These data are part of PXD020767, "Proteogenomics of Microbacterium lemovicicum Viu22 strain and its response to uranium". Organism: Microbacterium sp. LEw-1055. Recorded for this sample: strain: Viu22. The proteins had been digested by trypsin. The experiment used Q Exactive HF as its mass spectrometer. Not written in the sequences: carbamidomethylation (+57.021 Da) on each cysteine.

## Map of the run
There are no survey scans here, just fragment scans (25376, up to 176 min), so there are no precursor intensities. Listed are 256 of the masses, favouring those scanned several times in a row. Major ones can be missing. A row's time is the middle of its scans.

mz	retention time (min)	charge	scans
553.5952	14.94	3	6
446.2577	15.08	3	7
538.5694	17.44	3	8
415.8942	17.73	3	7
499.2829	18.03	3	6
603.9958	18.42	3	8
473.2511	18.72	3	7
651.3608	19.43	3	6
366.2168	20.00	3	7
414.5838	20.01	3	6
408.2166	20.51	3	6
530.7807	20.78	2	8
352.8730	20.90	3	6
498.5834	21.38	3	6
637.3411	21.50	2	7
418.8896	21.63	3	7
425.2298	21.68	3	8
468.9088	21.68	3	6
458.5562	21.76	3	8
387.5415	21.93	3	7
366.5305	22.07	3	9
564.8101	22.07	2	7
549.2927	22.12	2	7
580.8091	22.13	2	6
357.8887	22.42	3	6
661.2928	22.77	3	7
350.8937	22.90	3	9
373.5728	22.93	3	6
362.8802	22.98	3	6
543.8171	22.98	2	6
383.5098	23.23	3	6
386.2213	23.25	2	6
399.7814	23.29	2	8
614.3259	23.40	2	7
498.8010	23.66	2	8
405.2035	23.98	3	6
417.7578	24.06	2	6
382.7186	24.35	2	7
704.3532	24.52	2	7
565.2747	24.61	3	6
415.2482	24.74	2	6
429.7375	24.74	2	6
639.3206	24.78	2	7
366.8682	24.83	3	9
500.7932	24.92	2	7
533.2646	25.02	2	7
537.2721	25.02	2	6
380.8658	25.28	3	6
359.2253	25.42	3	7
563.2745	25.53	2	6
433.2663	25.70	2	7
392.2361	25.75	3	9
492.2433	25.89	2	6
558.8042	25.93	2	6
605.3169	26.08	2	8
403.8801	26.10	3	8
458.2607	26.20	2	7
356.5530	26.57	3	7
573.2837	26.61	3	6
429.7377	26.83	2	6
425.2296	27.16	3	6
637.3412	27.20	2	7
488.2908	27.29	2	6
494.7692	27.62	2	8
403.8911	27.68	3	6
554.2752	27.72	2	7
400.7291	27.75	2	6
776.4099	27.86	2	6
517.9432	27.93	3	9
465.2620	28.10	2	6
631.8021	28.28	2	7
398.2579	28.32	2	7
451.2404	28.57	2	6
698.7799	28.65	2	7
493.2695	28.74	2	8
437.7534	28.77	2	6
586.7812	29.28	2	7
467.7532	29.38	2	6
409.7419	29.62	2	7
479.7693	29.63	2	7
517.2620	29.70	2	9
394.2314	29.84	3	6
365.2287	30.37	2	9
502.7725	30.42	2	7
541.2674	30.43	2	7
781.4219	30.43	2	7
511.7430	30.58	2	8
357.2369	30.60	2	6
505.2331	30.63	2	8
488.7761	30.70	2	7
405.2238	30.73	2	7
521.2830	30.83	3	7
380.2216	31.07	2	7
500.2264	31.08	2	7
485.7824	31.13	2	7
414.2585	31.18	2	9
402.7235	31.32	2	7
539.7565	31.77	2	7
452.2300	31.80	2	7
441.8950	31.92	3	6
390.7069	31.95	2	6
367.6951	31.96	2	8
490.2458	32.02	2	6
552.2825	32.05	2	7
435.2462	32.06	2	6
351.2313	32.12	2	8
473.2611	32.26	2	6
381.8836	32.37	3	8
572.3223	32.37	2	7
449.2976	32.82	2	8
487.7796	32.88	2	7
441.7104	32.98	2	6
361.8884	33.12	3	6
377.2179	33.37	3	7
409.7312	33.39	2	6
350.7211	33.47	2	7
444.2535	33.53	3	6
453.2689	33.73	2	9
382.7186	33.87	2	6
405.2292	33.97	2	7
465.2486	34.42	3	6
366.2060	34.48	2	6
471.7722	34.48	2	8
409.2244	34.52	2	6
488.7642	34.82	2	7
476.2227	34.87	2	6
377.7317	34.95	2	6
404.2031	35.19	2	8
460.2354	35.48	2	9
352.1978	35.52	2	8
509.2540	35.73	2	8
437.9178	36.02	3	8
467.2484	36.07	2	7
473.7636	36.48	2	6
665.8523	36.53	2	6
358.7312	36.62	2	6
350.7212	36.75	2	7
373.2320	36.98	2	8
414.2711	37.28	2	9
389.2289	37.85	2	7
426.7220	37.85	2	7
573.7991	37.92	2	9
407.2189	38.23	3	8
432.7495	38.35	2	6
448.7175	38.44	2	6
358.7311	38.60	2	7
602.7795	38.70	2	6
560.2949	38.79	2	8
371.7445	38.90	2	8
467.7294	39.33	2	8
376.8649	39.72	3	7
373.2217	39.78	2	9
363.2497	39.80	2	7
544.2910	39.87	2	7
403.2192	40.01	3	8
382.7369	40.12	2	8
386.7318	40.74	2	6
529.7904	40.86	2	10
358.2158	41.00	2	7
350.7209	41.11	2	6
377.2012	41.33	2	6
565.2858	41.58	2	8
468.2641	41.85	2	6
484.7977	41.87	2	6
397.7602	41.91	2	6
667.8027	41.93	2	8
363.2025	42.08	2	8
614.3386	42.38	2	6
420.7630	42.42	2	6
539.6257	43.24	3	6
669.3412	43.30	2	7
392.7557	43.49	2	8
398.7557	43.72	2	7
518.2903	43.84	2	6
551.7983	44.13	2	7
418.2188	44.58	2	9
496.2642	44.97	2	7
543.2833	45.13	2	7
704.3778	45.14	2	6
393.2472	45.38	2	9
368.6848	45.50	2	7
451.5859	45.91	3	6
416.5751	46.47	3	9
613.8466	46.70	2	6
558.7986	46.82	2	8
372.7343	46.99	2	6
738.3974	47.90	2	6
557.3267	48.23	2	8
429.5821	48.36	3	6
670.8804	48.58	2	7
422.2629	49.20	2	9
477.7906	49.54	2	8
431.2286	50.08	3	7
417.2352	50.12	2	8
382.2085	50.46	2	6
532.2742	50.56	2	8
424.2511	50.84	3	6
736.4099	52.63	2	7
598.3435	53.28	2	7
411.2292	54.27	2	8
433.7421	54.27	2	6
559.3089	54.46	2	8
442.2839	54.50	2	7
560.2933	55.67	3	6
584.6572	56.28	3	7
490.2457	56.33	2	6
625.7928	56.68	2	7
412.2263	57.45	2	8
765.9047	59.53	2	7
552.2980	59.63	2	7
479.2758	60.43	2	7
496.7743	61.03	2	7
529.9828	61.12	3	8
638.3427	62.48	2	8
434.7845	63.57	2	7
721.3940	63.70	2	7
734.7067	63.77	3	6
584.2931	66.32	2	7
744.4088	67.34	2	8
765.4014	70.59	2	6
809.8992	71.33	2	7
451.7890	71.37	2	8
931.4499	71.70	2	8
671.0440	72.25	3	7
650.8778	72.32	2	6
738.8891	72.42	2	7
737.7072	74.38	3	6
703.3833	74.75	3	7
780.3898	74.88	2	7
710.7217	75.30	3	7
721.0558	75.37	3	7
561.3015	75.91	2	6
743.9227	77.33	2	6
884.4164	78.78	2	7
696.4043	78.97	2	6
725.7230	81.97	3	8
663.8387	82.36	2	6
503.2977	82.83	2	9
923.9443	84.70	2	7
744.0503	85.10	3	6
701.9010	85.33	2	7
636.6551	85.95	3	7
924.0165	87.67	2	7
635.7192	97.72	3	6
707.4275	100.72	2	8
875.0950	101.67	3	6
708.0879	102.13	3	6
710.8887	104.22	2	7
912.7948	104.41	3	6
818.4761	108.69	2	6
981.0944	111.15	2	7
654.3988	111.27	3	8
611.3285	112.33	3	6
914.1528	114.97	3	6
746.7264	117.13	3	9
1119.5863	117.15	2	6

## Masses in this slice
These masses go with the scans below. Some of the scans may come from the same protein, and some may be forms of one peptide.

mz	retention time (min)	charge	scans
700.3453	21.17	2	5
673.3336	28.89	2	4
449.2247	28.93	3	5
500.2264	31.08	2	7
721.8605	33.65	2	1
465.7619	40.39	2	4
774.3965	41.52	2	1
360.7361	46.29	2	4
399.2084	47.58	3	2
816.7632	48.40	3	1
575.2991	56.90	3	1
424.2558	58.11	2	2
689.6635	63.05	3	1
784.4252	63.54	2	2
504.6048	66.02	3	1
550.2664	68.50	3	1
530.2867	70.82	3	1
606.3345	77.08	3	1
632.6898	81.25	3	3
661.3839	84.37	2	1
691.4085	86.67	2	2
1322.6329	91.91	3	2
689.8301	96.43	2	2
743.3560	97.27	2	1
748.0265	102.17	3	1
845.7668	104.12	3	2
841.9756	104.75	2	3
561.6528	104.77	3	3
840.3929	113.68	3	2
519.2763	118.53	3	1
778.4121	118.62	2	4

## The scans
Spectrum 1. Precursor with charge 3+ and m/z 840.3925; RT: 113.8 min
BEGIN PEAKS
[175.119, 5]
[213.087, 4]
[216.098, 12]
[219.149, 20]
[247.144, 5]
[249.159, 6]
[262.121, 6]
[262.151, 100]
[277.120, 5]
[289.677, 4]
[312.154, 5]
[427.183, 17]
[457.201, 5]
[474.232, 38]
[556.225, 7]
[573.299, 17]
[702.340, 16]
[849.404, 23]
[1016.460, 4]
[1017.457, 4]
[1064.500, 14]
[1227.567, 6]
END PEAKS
Explained peaks:
175.119  y1
262.151  y2
474.232  y4
573.299  y5
702.340  y6
849.404  y7
1064.500  y9
1227.567  y10
247.144  b2
1016.460  b9
457.201  y4-NH3
219.149  a2
213.087  int(DP)
216.098  int(SQ)
277.120  int(FE)
312.154  int(VDP)
427.183  int(DPVD)
556.225  int(PVDDE)
1017.457  b9 13C
Peptide call: FVDPVDDEVYLYSQFEVPDSR
Reliability: 99%

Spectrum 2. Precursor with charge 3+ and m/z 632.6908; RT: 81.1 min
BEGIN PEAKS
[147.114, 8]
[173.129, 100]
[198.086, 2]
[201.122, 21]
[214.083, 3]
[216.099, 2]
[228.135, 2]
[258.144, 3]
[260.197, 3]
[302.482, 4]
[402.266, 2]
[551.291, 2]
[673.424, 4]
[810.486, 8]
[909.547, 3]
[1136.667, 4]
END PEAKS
Explained peaks:
147.114  y1
260.197  y2
402.266  y4
673.424  y7
810.486  y8
909.547  y9
1136.667  y11
201.122  b2
258.144  b3
173.129  a2
198.086  int(NT-H2O)
216.099  int(NT)
228.135  int(IN)
Peptide call: SLGSSNTINIVHATVAALK
Reliability: 99%

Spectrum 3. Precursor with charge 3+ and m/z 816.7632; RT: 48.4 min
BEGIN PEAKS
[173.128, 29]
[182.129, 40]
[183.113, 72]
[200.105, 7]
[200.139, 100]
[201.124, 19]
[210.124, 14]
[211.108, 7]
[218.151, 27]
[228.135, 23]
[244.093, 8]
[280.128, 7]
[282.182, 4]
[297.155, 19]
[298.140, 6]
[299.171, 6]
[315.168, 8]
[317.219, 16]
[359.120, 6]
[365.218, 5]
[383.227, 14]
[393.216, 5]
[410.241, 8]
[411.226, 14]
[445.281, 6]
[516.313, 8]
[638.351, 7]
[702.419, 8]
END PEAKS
Explained peaks:
218.151  y2
317.219  y3
445.281  y4
516.313  y5
702.419  y7
228.135  b2
315.168  b3
201.124  y2-NH3
210.124  b2-H2O
211.108  b2-NH3
297.155  b3-H2O
298.140  b3-NH3
410.241  b4-H2O
411.226  b4-NH3
638.351  b6-H2O
200.139  a2
200.105  int(AQ)
244.093  int(DQ)
299.171  int(VAQ)
359.120  int(DQD)
Peptide call: QVSLLDQDYAKDNKQSVAQVAK
Reliability: 90%

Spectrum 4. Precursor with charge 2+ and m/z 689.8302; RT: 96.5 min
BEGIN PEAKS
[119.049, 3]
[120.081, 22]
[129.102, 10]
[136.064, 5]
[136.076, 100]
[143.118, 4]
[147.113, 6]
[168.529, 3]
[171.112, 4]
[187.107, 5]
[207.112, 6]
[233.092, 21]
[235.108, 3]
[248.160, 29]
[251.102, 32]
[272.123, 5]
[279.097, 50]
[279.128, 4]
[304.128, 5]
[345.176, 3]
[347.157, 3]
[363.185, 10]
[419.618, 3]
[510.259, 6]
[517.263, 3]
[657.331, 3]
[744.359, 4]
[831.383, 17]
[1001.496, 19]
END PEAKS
Explained peaks:
147.113  y1
248.160  y2
363.185  y3
510.259  y4
657.331  y5
744.359  y6
831.383  y7
1001.496  y9
279.097  b2
129.102  y1-H2O
345.176  y3-H2O
251.102  a2
143.118  int(GL-CO)
171.112  int(GL)
207.112  int(SF-CO)
235.108  int(SF)
272.123  int(DVG)
120.081  immonium F
136.076  immonium Y
Peptide call: YDVGLSSFFDTK
Reliability: 99%

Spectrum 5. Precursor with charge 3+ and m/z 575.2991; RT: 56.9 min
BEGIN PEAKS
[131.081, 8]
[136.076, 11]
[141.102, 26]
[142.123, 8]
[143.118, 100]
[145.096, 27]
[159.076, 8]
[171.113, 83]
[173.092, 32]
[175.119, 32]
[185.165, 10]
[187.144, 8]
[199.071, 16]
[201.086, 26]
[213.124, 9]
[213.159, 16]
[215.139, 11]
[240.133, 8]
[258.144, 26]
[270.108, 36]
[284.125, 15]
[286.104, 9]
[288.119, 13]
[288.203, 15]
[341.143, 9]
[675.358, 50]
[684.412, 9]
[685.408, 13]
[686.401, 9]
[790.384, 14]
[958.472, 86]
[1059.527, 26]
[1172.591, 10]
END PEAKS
Explained peaks: no assignments
Peptide call: no peptide assigned

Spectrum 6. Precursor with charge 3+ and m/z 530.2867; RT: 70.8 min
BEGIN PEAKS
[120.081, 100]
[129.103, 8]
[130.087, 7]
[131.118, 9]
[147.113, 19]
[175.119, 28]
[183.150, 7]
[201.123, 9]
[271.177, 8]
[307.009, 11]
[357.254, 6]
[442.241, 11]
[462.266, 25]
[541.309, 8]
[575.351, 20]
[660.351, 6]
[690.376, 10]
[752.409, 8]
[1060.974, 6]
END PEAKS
Explained peaks:
175.119  y1
462.266  y4
575.351  y5
690.376  y6
442.241  b4
541.309  b5
752.409  b8
271.177  y2-NH3
201.123  int(LS)
120.081  immonium F
Peptide call: IGRDVPGGFDLSSLR
Reliability: 99%

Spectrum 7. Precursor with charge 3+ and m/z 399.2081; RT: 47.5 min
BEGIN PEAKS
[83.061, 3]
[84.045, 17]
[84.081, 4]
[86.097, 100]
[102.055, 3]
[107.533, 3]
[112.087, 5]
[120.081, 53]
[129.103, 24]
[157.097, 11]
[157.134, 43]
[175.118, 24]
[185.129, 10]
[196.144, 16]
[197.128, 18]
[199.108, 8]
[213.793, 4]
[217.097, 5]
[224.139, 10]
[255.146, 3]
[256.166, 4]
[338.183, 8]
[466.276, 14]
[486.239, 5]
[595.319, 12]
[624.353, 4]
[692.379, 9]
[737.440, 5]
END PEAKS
Explained peaks:
175.118  y1
338.183  y2
466.276  y3
595.319  y4
692.379  y5
224.139  b2-H2O
486.239  b4-H2O
84.045  immonium E-H2O
84.081  immonium K-NH3
86.097  immonium L/I
102.055  immonium E
112.087  immonium R-NH3
120.081  immonium F
Peptide call: QLFDPEKYR
Reliability: 99%

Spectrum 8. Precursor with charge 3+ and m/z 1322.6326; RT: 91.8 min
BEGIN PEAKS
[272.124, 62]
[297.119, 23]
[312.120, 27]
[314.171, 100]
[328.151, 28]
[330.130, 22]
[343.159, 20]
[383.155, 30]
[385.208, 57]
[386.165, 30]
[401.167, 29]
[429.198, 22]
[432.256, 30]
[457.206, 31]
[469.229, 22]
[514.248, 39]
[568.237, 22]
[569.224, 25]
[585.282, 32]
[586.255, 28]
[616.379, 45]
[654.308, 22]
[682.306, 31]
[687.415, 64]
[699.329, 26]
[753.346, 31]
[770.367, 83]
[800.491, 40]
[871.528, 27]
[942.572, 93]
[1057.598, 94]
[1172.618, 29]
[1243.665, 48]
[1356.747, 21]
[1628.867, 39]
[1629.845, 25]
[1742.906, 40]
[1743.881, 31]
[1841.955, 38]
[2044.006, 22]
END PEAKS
Explained peaks: no assignments
Peptide call: no peptide assigned

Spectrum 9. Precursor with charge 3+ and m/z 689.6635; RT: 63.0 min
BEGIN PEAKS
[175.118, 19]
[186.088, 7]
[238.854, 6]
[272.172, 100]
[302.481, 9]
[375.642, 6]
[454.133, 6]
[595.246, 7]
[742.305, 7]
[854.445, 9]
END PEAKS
Explained peaks:
175.118  y1
272.172  y2
854.445  y8
595.246  b6
742.305  b7
Peptide call: HESPSGFLEAGTPGAEIDPR
Reliability: 90%

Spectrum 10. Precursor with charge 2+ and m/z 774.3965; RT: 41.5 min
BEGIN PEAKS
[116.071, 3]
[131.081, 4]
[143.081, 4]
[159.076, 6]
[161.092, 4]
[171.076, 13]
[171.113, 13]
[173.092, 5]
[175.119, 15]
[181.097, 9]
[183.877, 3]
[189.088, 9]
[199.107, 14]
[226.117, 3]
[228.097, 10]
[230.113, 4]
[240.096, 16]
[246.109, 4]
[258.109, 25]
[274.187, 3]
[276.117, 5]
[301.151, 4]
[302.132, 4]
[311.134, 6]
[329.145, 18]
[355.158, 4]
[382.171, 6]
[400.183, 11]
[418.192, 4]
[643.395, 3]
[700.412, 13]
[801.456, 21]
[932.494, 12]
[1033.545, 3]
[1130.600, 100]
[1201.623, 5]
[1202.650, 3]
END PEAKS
Explained peaks:
175.119  y1
274.187  y2
643.395  y6
700.412  y7
801.456  y8
932.494  y9
1033.545  y10
1130.600  y11
1201.623  y12
189.088  b2
276.117  b3
418.192  b5
171.076  b2-H2O
258.109  b3-H2O
329.145  b4-H2O
400.183  b5-H2O
161.092  a2
131.081  int(SA-CO)
143.081  int(AA)
159.076  int(SA)
171.113  int(AV)
181.097  int(PT-H2O)
199.107  int(PT)
228.097  int(SSA-H2O)
230.113  int(SAA)
246.109  int(SSA)
Peptide call: TSSAAPTMTGAQAVVR
Reliability: 99%

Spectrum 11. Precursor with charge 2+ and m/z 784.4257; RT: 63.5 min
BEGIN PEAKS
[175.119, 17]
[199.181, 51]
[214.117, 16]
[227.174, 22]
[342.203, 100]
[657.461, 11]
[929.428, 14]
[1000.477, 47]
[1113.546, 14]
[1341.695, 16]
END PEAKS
Explained peaks:
175.119  y1
929.428  y8
1000.477  y9
1113.546  y10
1341.695  y12
227.174  b2
342.203  b3
199.181  a2
Peptide call: LLDILANSEHTVSR
Reliability: 90%

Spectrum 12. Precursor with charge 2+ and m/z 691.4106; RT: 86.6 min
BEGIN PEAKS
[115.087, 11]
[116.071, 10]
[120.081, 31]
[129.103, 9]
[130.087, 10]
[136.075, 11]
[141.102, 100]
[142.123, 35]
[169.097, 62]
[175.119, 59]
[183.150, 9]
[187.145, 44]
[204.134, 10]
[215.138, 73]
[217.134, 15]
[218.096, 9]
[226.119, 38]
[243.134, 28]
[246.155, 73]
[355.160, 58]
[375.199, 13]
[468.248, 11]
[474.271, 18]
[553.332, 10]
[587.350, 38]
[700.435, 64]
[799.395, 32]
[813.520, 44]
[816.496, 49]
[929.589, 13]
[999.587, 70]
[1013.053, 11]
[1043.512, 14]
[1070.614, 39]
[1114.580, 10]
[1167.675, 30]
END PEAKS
Explained peaks:
175.119  y1
246.155  y2
375.199  y3
474.271  y4
587.350  y5
700.435  y6
813.520  y7
999.587  y9
1070.614  y10
1167.675  y11
215.138  b2
187.145  a2
141.102  int(PA-CO)
169.097  int(PA)
226.119  int(PAG)
243.134  int(EL)
355.160  int(PAGE)
468.248  int(PAGEL)
Peptide call: LTPAGELLLVEAR
Reliability: 90%

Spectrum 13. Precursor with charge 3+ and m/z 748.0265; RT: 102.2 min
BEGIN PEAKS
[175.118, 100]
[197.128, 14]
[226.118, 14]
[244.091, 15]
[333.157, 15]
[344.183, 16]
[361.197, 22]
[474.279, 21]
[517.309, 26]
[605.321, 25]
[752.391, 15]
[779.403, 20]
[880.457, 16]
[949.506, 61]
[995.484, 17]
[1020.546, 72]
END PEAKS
Explained peaks:
175.118  y1
361.197  y2
474.279  y3
605.321  y4
752.391  y5
880.457  y6
995.484  y7
226.118  b2-H2O
244.091  int(QD)
333.157  int(FGQ)
344.183  int(TLE)
Peptide call: DKAQTLEEFGQDQFMLWR
Reliability: 85%
Competing matches: DKAQTLEEFGNEQFMLWR [5%]
Likely also present: GGVGGFAGLFDASALR (2+, m/z 747.89): y5 517.309, y7 779.403, y9 949.506, y10 1020.546

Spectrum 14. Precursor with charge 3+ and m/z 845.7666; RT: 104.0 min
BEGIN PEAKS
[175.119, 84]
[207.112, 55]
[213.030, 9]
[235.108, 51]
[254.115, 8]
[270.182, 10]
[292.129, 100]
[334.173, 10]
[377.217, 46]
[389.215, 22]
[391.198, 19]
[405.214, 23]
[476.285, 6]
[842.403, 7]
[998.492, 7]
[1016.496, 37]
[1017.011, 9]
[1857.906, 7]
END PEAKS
Explained peaks:
175.119  y1
389.215  y3
235.108  b2
292.129  b3
405.214  b4
998.492  y9-H2O
207.112  a2
377.217  a4
270.182  int(GIV)
334.173  int(YGI)
Peptide call: AYGIVPSSFLGALGADAGVERDVDR
Reliability: 90%

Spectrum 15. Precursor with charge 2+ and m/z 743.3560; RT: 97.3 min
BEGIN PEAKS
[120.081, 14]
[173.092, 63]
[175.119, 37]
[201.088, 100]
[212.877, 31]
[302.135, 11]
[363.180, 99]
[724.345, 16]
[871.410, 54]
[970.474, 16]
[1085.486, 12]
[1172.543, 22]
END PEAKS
Explained peaks:
175.119  y1
363.180  y3
724.345  y6
871.410  y7
970.474  y8
1172.543  y10
201.088  b2
173.092  a2
302.135  int(SDV)
120.081  immonium F
Peptide call: AEISDVFFVDGMR
Reliability: 99%

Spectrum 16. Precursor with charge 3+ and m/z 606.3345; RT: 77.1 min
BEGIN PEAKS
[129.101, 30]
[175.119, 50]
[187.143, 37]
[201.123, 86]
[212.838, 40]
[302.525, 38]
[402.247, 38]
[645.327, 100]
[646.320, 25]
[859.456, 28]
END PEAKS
Explained peaks:
175.119  y1
402.247  y3
645.327  y5
859.456  y7
Peptide call: KGQVIVDFATIQDLNR
Reliability: 90%

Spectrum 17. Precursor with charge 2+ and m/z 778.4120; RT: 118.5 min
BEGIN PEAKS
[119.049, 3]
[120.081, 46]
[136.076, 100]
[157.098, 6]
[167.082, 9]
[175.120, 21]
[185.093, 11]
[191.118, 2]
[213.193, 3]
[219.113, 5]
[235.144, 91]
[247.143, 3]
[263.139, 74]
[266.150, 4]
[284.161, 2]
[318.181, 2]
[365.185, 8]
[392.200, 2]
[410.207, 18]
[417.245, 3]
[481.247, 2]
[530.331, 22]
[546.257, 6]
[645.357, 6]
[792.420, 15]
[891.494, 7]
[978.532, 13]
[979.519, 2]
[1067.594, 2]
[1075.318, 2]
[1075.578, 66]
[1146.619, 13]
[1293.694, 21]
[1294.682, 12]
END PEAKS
Explained peaks:
175.120  y1
417.245  y3
530.331  y4
645.357  y5
792.420  y6
891.494  y7
978.532  y8
1075.578  y9
1146.619  y10
1293.694  y11
263.139  b2
410.207  b3
481.247  b4
392.200  b3-H2O
235.144  a2
157.098  int(PS-CO)
167.082  int(PS-H2O)
185.093  int(PS)
191.118  int(FA-CO)
219.113  int(FA)
247.143  int(VF)
266.150  int(PSV-H2O)
284.161  int(PSV)
318.181  int(VFA)
546.257  int(PSVFD)
120.081  immonium F
136.076  immonium Y
Peptide call: YVFAPSVFDILER
Reliability: 99%

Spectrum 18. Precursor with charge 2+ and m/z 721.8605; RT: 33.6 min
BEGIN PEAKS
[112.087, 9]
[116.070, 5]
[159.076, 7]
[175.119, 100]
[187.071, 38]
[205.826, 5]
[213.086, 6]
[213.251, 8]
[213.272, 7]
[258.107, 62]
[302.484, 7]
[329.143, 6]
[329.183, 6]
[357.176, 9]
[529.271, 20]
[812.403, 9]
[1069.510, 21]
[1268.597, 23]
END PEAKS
Explained peaks:
175.119  y1
529.271  y5
187.071  b2
258.107  b3
357.176  b4
1268.597  b13
812.403  y8-NH3
1069.510  y10-NH3
159.076  a2
329.183  a4
112.087  immonium R-NH3
Peptide call: DAAVAWGSRPAADR
Reliability: 90%

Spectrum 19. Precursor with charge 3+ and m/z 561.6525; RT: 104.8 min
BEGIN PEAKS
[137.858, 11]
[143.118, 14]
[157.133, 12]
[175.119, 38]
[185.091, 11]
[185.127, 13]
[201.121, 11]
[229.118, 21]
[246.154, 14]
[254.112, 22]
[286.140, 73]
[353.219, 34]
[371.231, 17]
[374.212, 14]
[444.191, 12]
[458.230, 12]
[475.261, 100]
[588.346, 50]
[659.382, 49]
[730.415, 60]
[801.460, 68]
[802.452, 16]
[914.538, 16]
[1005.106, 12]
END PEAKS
Explained peaks:
175.119  y1
246.154  y2
374.212  y3
475.261  y4
588.346  y5
659.382  y6
730.415  y7
801.460  y8
914.538  y9
229.118  b2
286.140  b3
458.230  y4-NH3
201.121  a2
157.133  int(LA-CO)
185.091  int(PS)
185.127  int(LA)
371.231  int(SVLA)
Peptide call: LDGIPSSVLAAALTQAR
Reliability: 99%

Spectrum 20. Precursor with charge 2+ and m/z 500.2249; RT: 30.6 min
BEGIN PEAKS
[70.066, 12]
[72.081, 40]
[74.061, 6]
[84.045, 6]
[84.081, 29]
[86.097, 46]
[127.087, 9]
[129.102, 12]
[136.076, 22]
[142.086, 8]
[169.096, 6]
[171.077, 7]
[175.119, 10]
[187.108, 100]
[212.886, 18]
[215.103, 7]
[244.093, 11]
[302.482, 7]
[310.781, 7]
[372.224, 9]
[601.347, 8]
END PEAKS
Explained peaks: no assignments
Peptide call: unassigned

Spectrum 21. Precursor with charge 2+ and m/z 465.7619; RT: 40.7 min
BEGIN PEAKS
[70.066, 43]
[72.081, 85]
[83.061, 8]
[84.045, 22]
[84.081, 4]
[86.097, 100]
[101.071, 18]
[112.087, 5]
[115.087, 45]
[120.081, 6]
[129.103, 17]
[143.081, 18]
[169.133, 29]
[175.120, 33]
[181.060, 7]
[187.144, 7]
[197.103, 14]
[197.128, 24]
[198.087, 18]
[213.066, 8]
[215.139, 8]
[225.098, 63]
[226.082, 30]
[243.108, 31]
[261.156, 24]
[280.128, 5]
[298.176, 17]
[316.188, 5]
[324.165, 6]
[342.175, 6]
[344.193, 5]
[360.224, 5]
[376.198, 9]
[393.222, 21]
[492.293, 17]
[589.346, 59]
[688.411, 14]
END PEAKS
Explained peaks:
175.120  y1
393.222  y3
492.293  y4
589.346  y5
688.411  y6
243.108  b2
342.175  b3
376.198  y3-NH3
225.098  b2-H2O
226.082  b2-NH3
324.165  b3-H2O
101.071  a1
169.133  int(VP-CO)
197.128  int(VP)
344.193  int(PVF)
70.066  immonium P
72.081  immonium V
84.045  immonium Q-NH3
112.087  immonium R-NH3
120.081  immonium F
Peptide call: QNVPVFAR
Reliability: 99%

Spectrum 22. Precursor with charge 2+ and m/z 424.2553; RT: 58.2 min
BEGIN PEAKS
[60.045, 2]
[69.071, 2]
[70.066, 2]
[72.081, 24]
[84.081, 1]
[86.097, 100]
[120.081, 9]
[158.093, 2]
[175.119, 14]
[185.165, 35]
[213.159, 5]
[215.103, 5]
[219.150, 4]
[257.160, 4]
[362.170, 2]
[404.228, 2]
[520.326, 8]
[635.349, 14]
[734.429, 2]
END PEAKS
Explained peaks:
175.119  y1
520.326  y4
635.349  y5
734.429  y6
213.159  b2
158.093  y1-NH3
257.160  y2-NH3
404.228  y3-NH3
185.165  a2
215.103  int(VD)
362.170  int(DVF)
72.081  immonium V
86.097  immonium L/I
120.081  immonium F
Peptide call: IVDVFVR
Reliability: 99%

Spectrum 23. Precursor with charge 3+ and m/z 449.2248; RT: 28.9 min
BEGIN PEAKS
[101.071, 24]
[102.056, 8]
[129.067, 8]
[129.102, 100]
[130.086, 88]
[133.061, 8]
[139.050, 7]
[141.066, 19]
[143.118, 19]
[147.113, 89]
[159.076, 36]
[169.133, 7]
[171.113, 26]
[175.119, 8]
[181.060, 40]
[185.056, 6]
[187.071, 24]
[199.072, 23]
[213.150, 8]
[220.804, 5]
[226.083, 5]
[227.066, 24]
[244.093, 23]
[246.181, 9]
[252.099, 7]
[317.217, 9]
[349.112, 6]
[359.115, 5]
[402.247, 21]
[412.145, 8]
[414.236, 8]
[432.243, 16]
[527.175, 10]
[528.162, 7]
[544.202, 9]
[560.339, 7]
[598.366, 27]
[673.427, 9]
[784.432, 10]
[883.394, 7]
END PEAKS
Explained peaks:
147.113  y1
246.181  y2
317.217  y3
432.243  y4
560.339  y5
673.427  y6
244.093  b2
129.102  y1-H2O
130.086  y1-NH3
414.236  y4-H2O
226.083  b2-H2O
227.066  b2-NH3
412.145  b4-H2O
527.175  b5-H2O
528.162  b5-NH3
101.071  a1
143.118  int(AV-CO)
159.076  int(DA-CO)
171.113  int(AV)
187.071  int(DA)
Peptide call: QDADDQLKDAVK
Reliability: 99%

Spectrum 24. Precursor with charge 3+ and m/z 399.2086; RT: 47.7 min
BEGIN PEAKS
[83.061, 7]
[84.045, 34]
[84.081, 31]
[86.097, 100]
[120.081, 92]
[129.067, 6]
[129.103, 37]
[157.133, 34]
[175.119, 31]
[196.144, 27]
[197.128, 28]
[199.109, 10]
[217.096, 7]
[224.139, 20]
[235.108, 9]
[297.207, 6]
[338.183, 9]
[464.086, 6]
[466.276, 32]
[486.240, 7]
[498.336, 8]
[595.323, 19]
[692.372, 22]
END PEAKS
The same precursor as scan 7 and at about the same time. Shared peaks include that scan's y1, y2, y3, y4 and y5.
Explained peaks:
175.119  y1
338.183  y2
466.276  y3
595.323  y4
692.372  y5
224.139  b2-H2O
486.240  b4-H2O
84.045  immonium E-H2O
84.081  immonium K-NH3
86.097  immonium L/I
120.081  immonium F
Peptide call: QLFDPEKYR
Reliability: 99%

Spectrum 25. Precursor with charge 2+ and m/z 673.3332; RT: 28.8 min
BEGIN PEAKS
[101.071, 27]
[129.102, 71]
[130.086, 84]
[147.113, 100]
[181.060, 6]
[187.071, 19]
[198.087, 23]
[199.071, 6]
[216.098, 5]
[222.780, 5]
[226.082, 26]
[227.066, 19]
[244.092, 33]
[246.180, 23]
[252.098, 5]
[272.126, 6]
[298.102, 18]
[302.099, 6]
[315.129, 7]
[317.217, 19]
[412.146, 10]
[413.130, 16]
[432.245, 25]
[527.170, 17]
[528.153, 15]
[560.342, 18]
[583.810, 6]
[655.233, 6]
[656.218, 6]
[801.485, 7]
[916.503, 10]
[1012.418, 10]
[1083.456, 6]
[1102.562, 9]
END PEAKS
Same neutral mass as scan 23, in a different charge state and at about the same time. The peaks in common include that scan's b2, y1, y2, y3, y4 and y5.
Explained peaks:
147.113  y1
246.180  y2
317.217  y3
432.245  y4
560.342  y5
801.485  y7
916.503  y8
1102.562  y10
244.092  b2
315.129  b3
129.102  y1-H2O
130.086  y1-NH3
226.082  b2-H2O
227.066  b2-NH3
298.102  b3-NH3
412.146  b4-H2O
413.130  b4-NH3
527.170  b5-H2O
528.153  b5-NH3
655.233  b6-H2O
656.218  b6-NH3
1012.418  b9-NH3
1083.456  b10-NH3
101.071  a1
216.098  a2
187.071  int(DA)
302.099  int(DAD)
Peptide call: QDADDQLKDAVK
Reliability: 99%

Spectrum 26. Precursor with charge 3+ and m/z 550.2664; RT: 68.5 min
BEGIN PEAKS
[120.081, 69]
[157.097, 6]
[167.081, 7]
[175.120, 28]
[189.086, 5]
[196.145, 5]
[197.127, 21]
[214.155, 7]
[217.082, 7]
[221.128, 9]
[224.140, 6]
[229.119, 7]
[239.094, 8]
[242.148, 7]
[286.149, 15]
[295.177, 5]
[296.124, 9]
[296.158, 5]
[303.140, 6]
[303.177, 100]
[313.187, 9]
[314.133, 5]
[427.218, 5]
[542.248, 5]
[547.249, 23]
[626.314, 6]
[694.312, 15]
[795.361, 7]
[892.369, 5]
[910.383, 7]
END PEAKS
Explained peaks:
175.120  y1
303.177  y2
547.249  y4
694.312  y5
795.361  y6
910.383  y7
242.148  b2
313.187  b3
626.314  b6
286.149  y2-NH3
892.369  y7-H2O
224.140  b2-H2O
295.177  b3-H2O
296.158  b3-NH3
214.155  a2
189.086  int(SE-CO)
217.082  int(SE)
229.119  int(LD)
296.124  int(PSE-H2O)
314.133  int(PSE)
427.218  int(PSEL)
542.248  int(PSELD)
120.081  immonium F
Peptide call: QLAPSELDTFEDQR
Reliability: 99%
From: Large ribosomal subunit protein uL29 (rpmC, A0A147EWG0, Microbacterium testaceum)

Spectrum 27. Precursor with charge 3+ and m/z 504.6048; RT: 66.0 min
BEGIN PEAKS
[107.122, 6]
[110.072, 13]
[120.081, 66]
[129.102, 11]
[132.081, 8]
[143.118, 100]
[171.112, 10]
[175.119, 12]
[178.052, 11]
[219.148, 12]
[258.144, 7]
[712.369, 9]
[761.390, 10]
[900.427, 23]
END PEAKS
Explained peaks:
175.119  y1
712.369  y6
900.427  y8
171.112  b2
143.118  a2
258.144  int(LGS)
110.072  immonium H
Peptide call: GLGSLALGMHEASLR
Reliability: 90%

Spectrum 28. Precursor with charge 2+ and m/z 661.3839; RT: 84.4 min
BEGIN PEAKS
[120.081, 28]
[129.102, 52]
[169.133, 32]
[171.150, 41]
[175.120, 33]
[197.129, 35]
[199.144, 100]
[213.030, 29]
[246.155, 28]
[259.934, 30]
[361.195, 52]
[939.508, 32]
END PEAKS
Explained peaks:
175.120  y1
361.195  y2
939.508  y8
199.144  b2
171.150  a2
169.133  int(PV-CO)
197.129  int(PV)
Peptide call: VVIAPVVPADWR
Reliability: 90%

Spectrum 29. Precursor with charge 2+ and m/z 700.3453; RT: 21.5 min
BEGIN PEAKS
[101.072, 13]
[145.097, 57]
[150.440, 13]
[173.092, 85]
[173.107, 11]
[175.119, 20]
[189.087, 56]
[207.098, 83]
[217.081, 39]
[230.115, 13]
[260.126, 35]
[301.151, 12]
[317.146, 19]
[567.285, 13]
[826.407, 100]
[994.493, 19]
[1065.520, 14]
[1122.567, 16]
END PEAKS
Explained peaks:
207.098  y2
173.092  b2
260.126  b3
826.407  b8
994.493  b10
1065.520  b11
1122.567  b12
189.087  y2-H2O
317.146  y4-H2O
145.097  a2
217.081  int(TD)
230.115  int(GAT)
301.151  int(AGAT)
Peptide call: TASPRPTDPAAGATS
Reliability: 99%

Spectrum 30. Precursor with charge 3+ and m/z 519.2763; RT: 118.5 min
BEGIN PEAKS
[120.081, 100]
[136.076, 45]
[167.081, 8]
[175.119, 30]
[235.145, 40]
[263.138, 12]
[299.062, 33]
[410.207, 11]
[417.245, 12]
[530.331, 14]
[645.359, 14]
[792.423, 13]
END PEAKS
Same neutral mass as scan 17, in a different charge state and at about the same time. The peaks in common include that scan's b2, b3, y1, y3, y4, y5 and y6.
Explained peaks:
175.119  y1
417.245  y3
530.331  y4
645.359  y5
792.423  y6
263.138  b2
410.207  b3
235.145  a2
120.081  immonium F
136.076  immonium Y
Peptide call: YVFAPSVFDILER
Reliability: 99%

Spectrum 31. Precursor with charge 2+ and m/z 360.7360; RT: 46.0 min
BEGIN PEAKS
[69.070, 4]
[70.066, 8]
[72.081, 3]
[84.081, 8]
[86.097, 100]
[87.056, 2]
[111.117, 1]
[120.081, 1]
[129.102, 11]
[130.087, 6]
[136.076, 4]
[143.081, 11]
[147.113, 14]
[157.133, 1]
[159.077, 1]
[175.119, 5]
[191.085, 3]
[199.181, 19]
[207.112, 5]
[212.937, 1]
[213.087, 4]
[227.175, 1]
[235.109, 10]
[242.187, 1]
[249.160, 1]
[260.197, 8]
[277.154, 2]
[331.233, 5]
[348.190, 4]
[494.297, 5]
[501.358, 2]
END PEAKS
Explained peaks: no assignments
Peptide call: not identified

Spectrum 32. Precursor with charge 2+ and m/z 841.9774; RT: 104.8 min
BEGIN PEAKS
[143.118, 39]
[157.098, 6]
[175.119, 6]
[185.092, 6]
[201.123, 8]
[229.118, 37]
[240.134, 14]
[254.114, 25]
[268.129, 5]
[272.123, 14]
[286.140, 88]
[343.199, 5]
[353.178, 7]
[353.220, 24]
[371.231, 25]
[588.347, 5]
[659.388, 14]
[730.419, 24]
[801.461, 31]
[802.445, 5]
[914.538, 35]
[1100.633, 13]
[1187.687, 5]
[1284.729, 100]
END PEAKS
Same neutral mass as scan 19, at another charge and at about the same time. The peaks in common include scan 19's b2, b3, y1, y5, y6, y7, y8 and y9.
Explained peaks:
175.119  y1
588.347  y5
659.388  y6
730.419  y7
801.461  y8
914.538  y9
1100.633  y11
1187.687  y12
1284.729  y13
229.118  b2
286.140  b3
268.129  b3-H2O
201.123  a2
157.098  int(PS-CO)
185.092  int(PS)
254.114  int(PSS-H2O)
272.123  int(PSS)
343.199  int(LTQ)
371.231  int(SVLA)
Peptide call: LDGIPSSVLAAALTQAR
Reliability: 99%

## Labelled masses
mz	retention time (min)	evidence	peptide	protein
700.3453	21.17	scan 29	TASPRPTDPAAGATS	-
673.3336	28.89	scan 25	QDADDQLKDAVK	-
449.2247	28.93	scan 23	QDADDQLKDAVK	-
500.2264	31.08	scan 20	no label	-
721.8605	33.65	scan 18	DAAVAWGSRPAADR	-
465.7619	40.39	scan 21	QNVPVFAR	-
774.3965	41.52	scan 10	TSSAAPTMTGAQAVVR	-
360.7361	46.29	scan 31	no label	-
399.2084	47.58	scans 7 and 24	QLFDPEKYR	-
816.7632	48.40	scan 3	QVSLLDQDYAKDNKQSVAQVAK	-
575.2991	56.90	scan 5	no label	-
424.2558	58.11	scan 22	IVDVFVR	-
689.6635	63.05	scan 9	HESPSGFLEAGTPGAEIDPR	-
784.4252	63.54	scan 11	LLDILANSEHTVSR	-
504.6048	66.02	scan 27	GLGSLALGMHEASLR	-
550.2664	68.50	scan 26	QLAPSELDTFEDQR	rpmC
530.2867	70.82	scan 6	IGRDVPGGFDLSSLR	-
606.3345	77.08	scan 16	KGQVIVDFATIQDLNR	-
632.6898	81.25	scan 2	SLGSSNTINIVHATVAALK	-
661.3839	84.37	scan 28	VVIAPVVPADWR	-
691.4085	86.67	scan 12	LTPAGELLLVEAR	-
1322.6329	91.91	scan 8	no label	-
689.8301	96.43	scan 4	YDVGLSSFFDTK	-
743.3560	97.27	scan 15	AEISDVFFVDGMR	-
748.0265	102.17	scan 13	DKAQTLEEFGQDQFMLWR	-
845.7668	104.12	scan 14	AYGIVPSSFLGALGADAGVERDVDR	-
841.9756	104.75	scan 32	LDGIPSSVLAAALTQAR	-
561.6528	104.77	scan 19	LDGIPSSVLAAALTQAR	-
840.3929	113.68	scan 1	FVDPVDDEVYLYSQFEVPDSR	-
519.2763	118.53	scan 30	YVFAPSVFDILER	-
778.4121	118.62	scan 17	YVFAPSVFDILER	-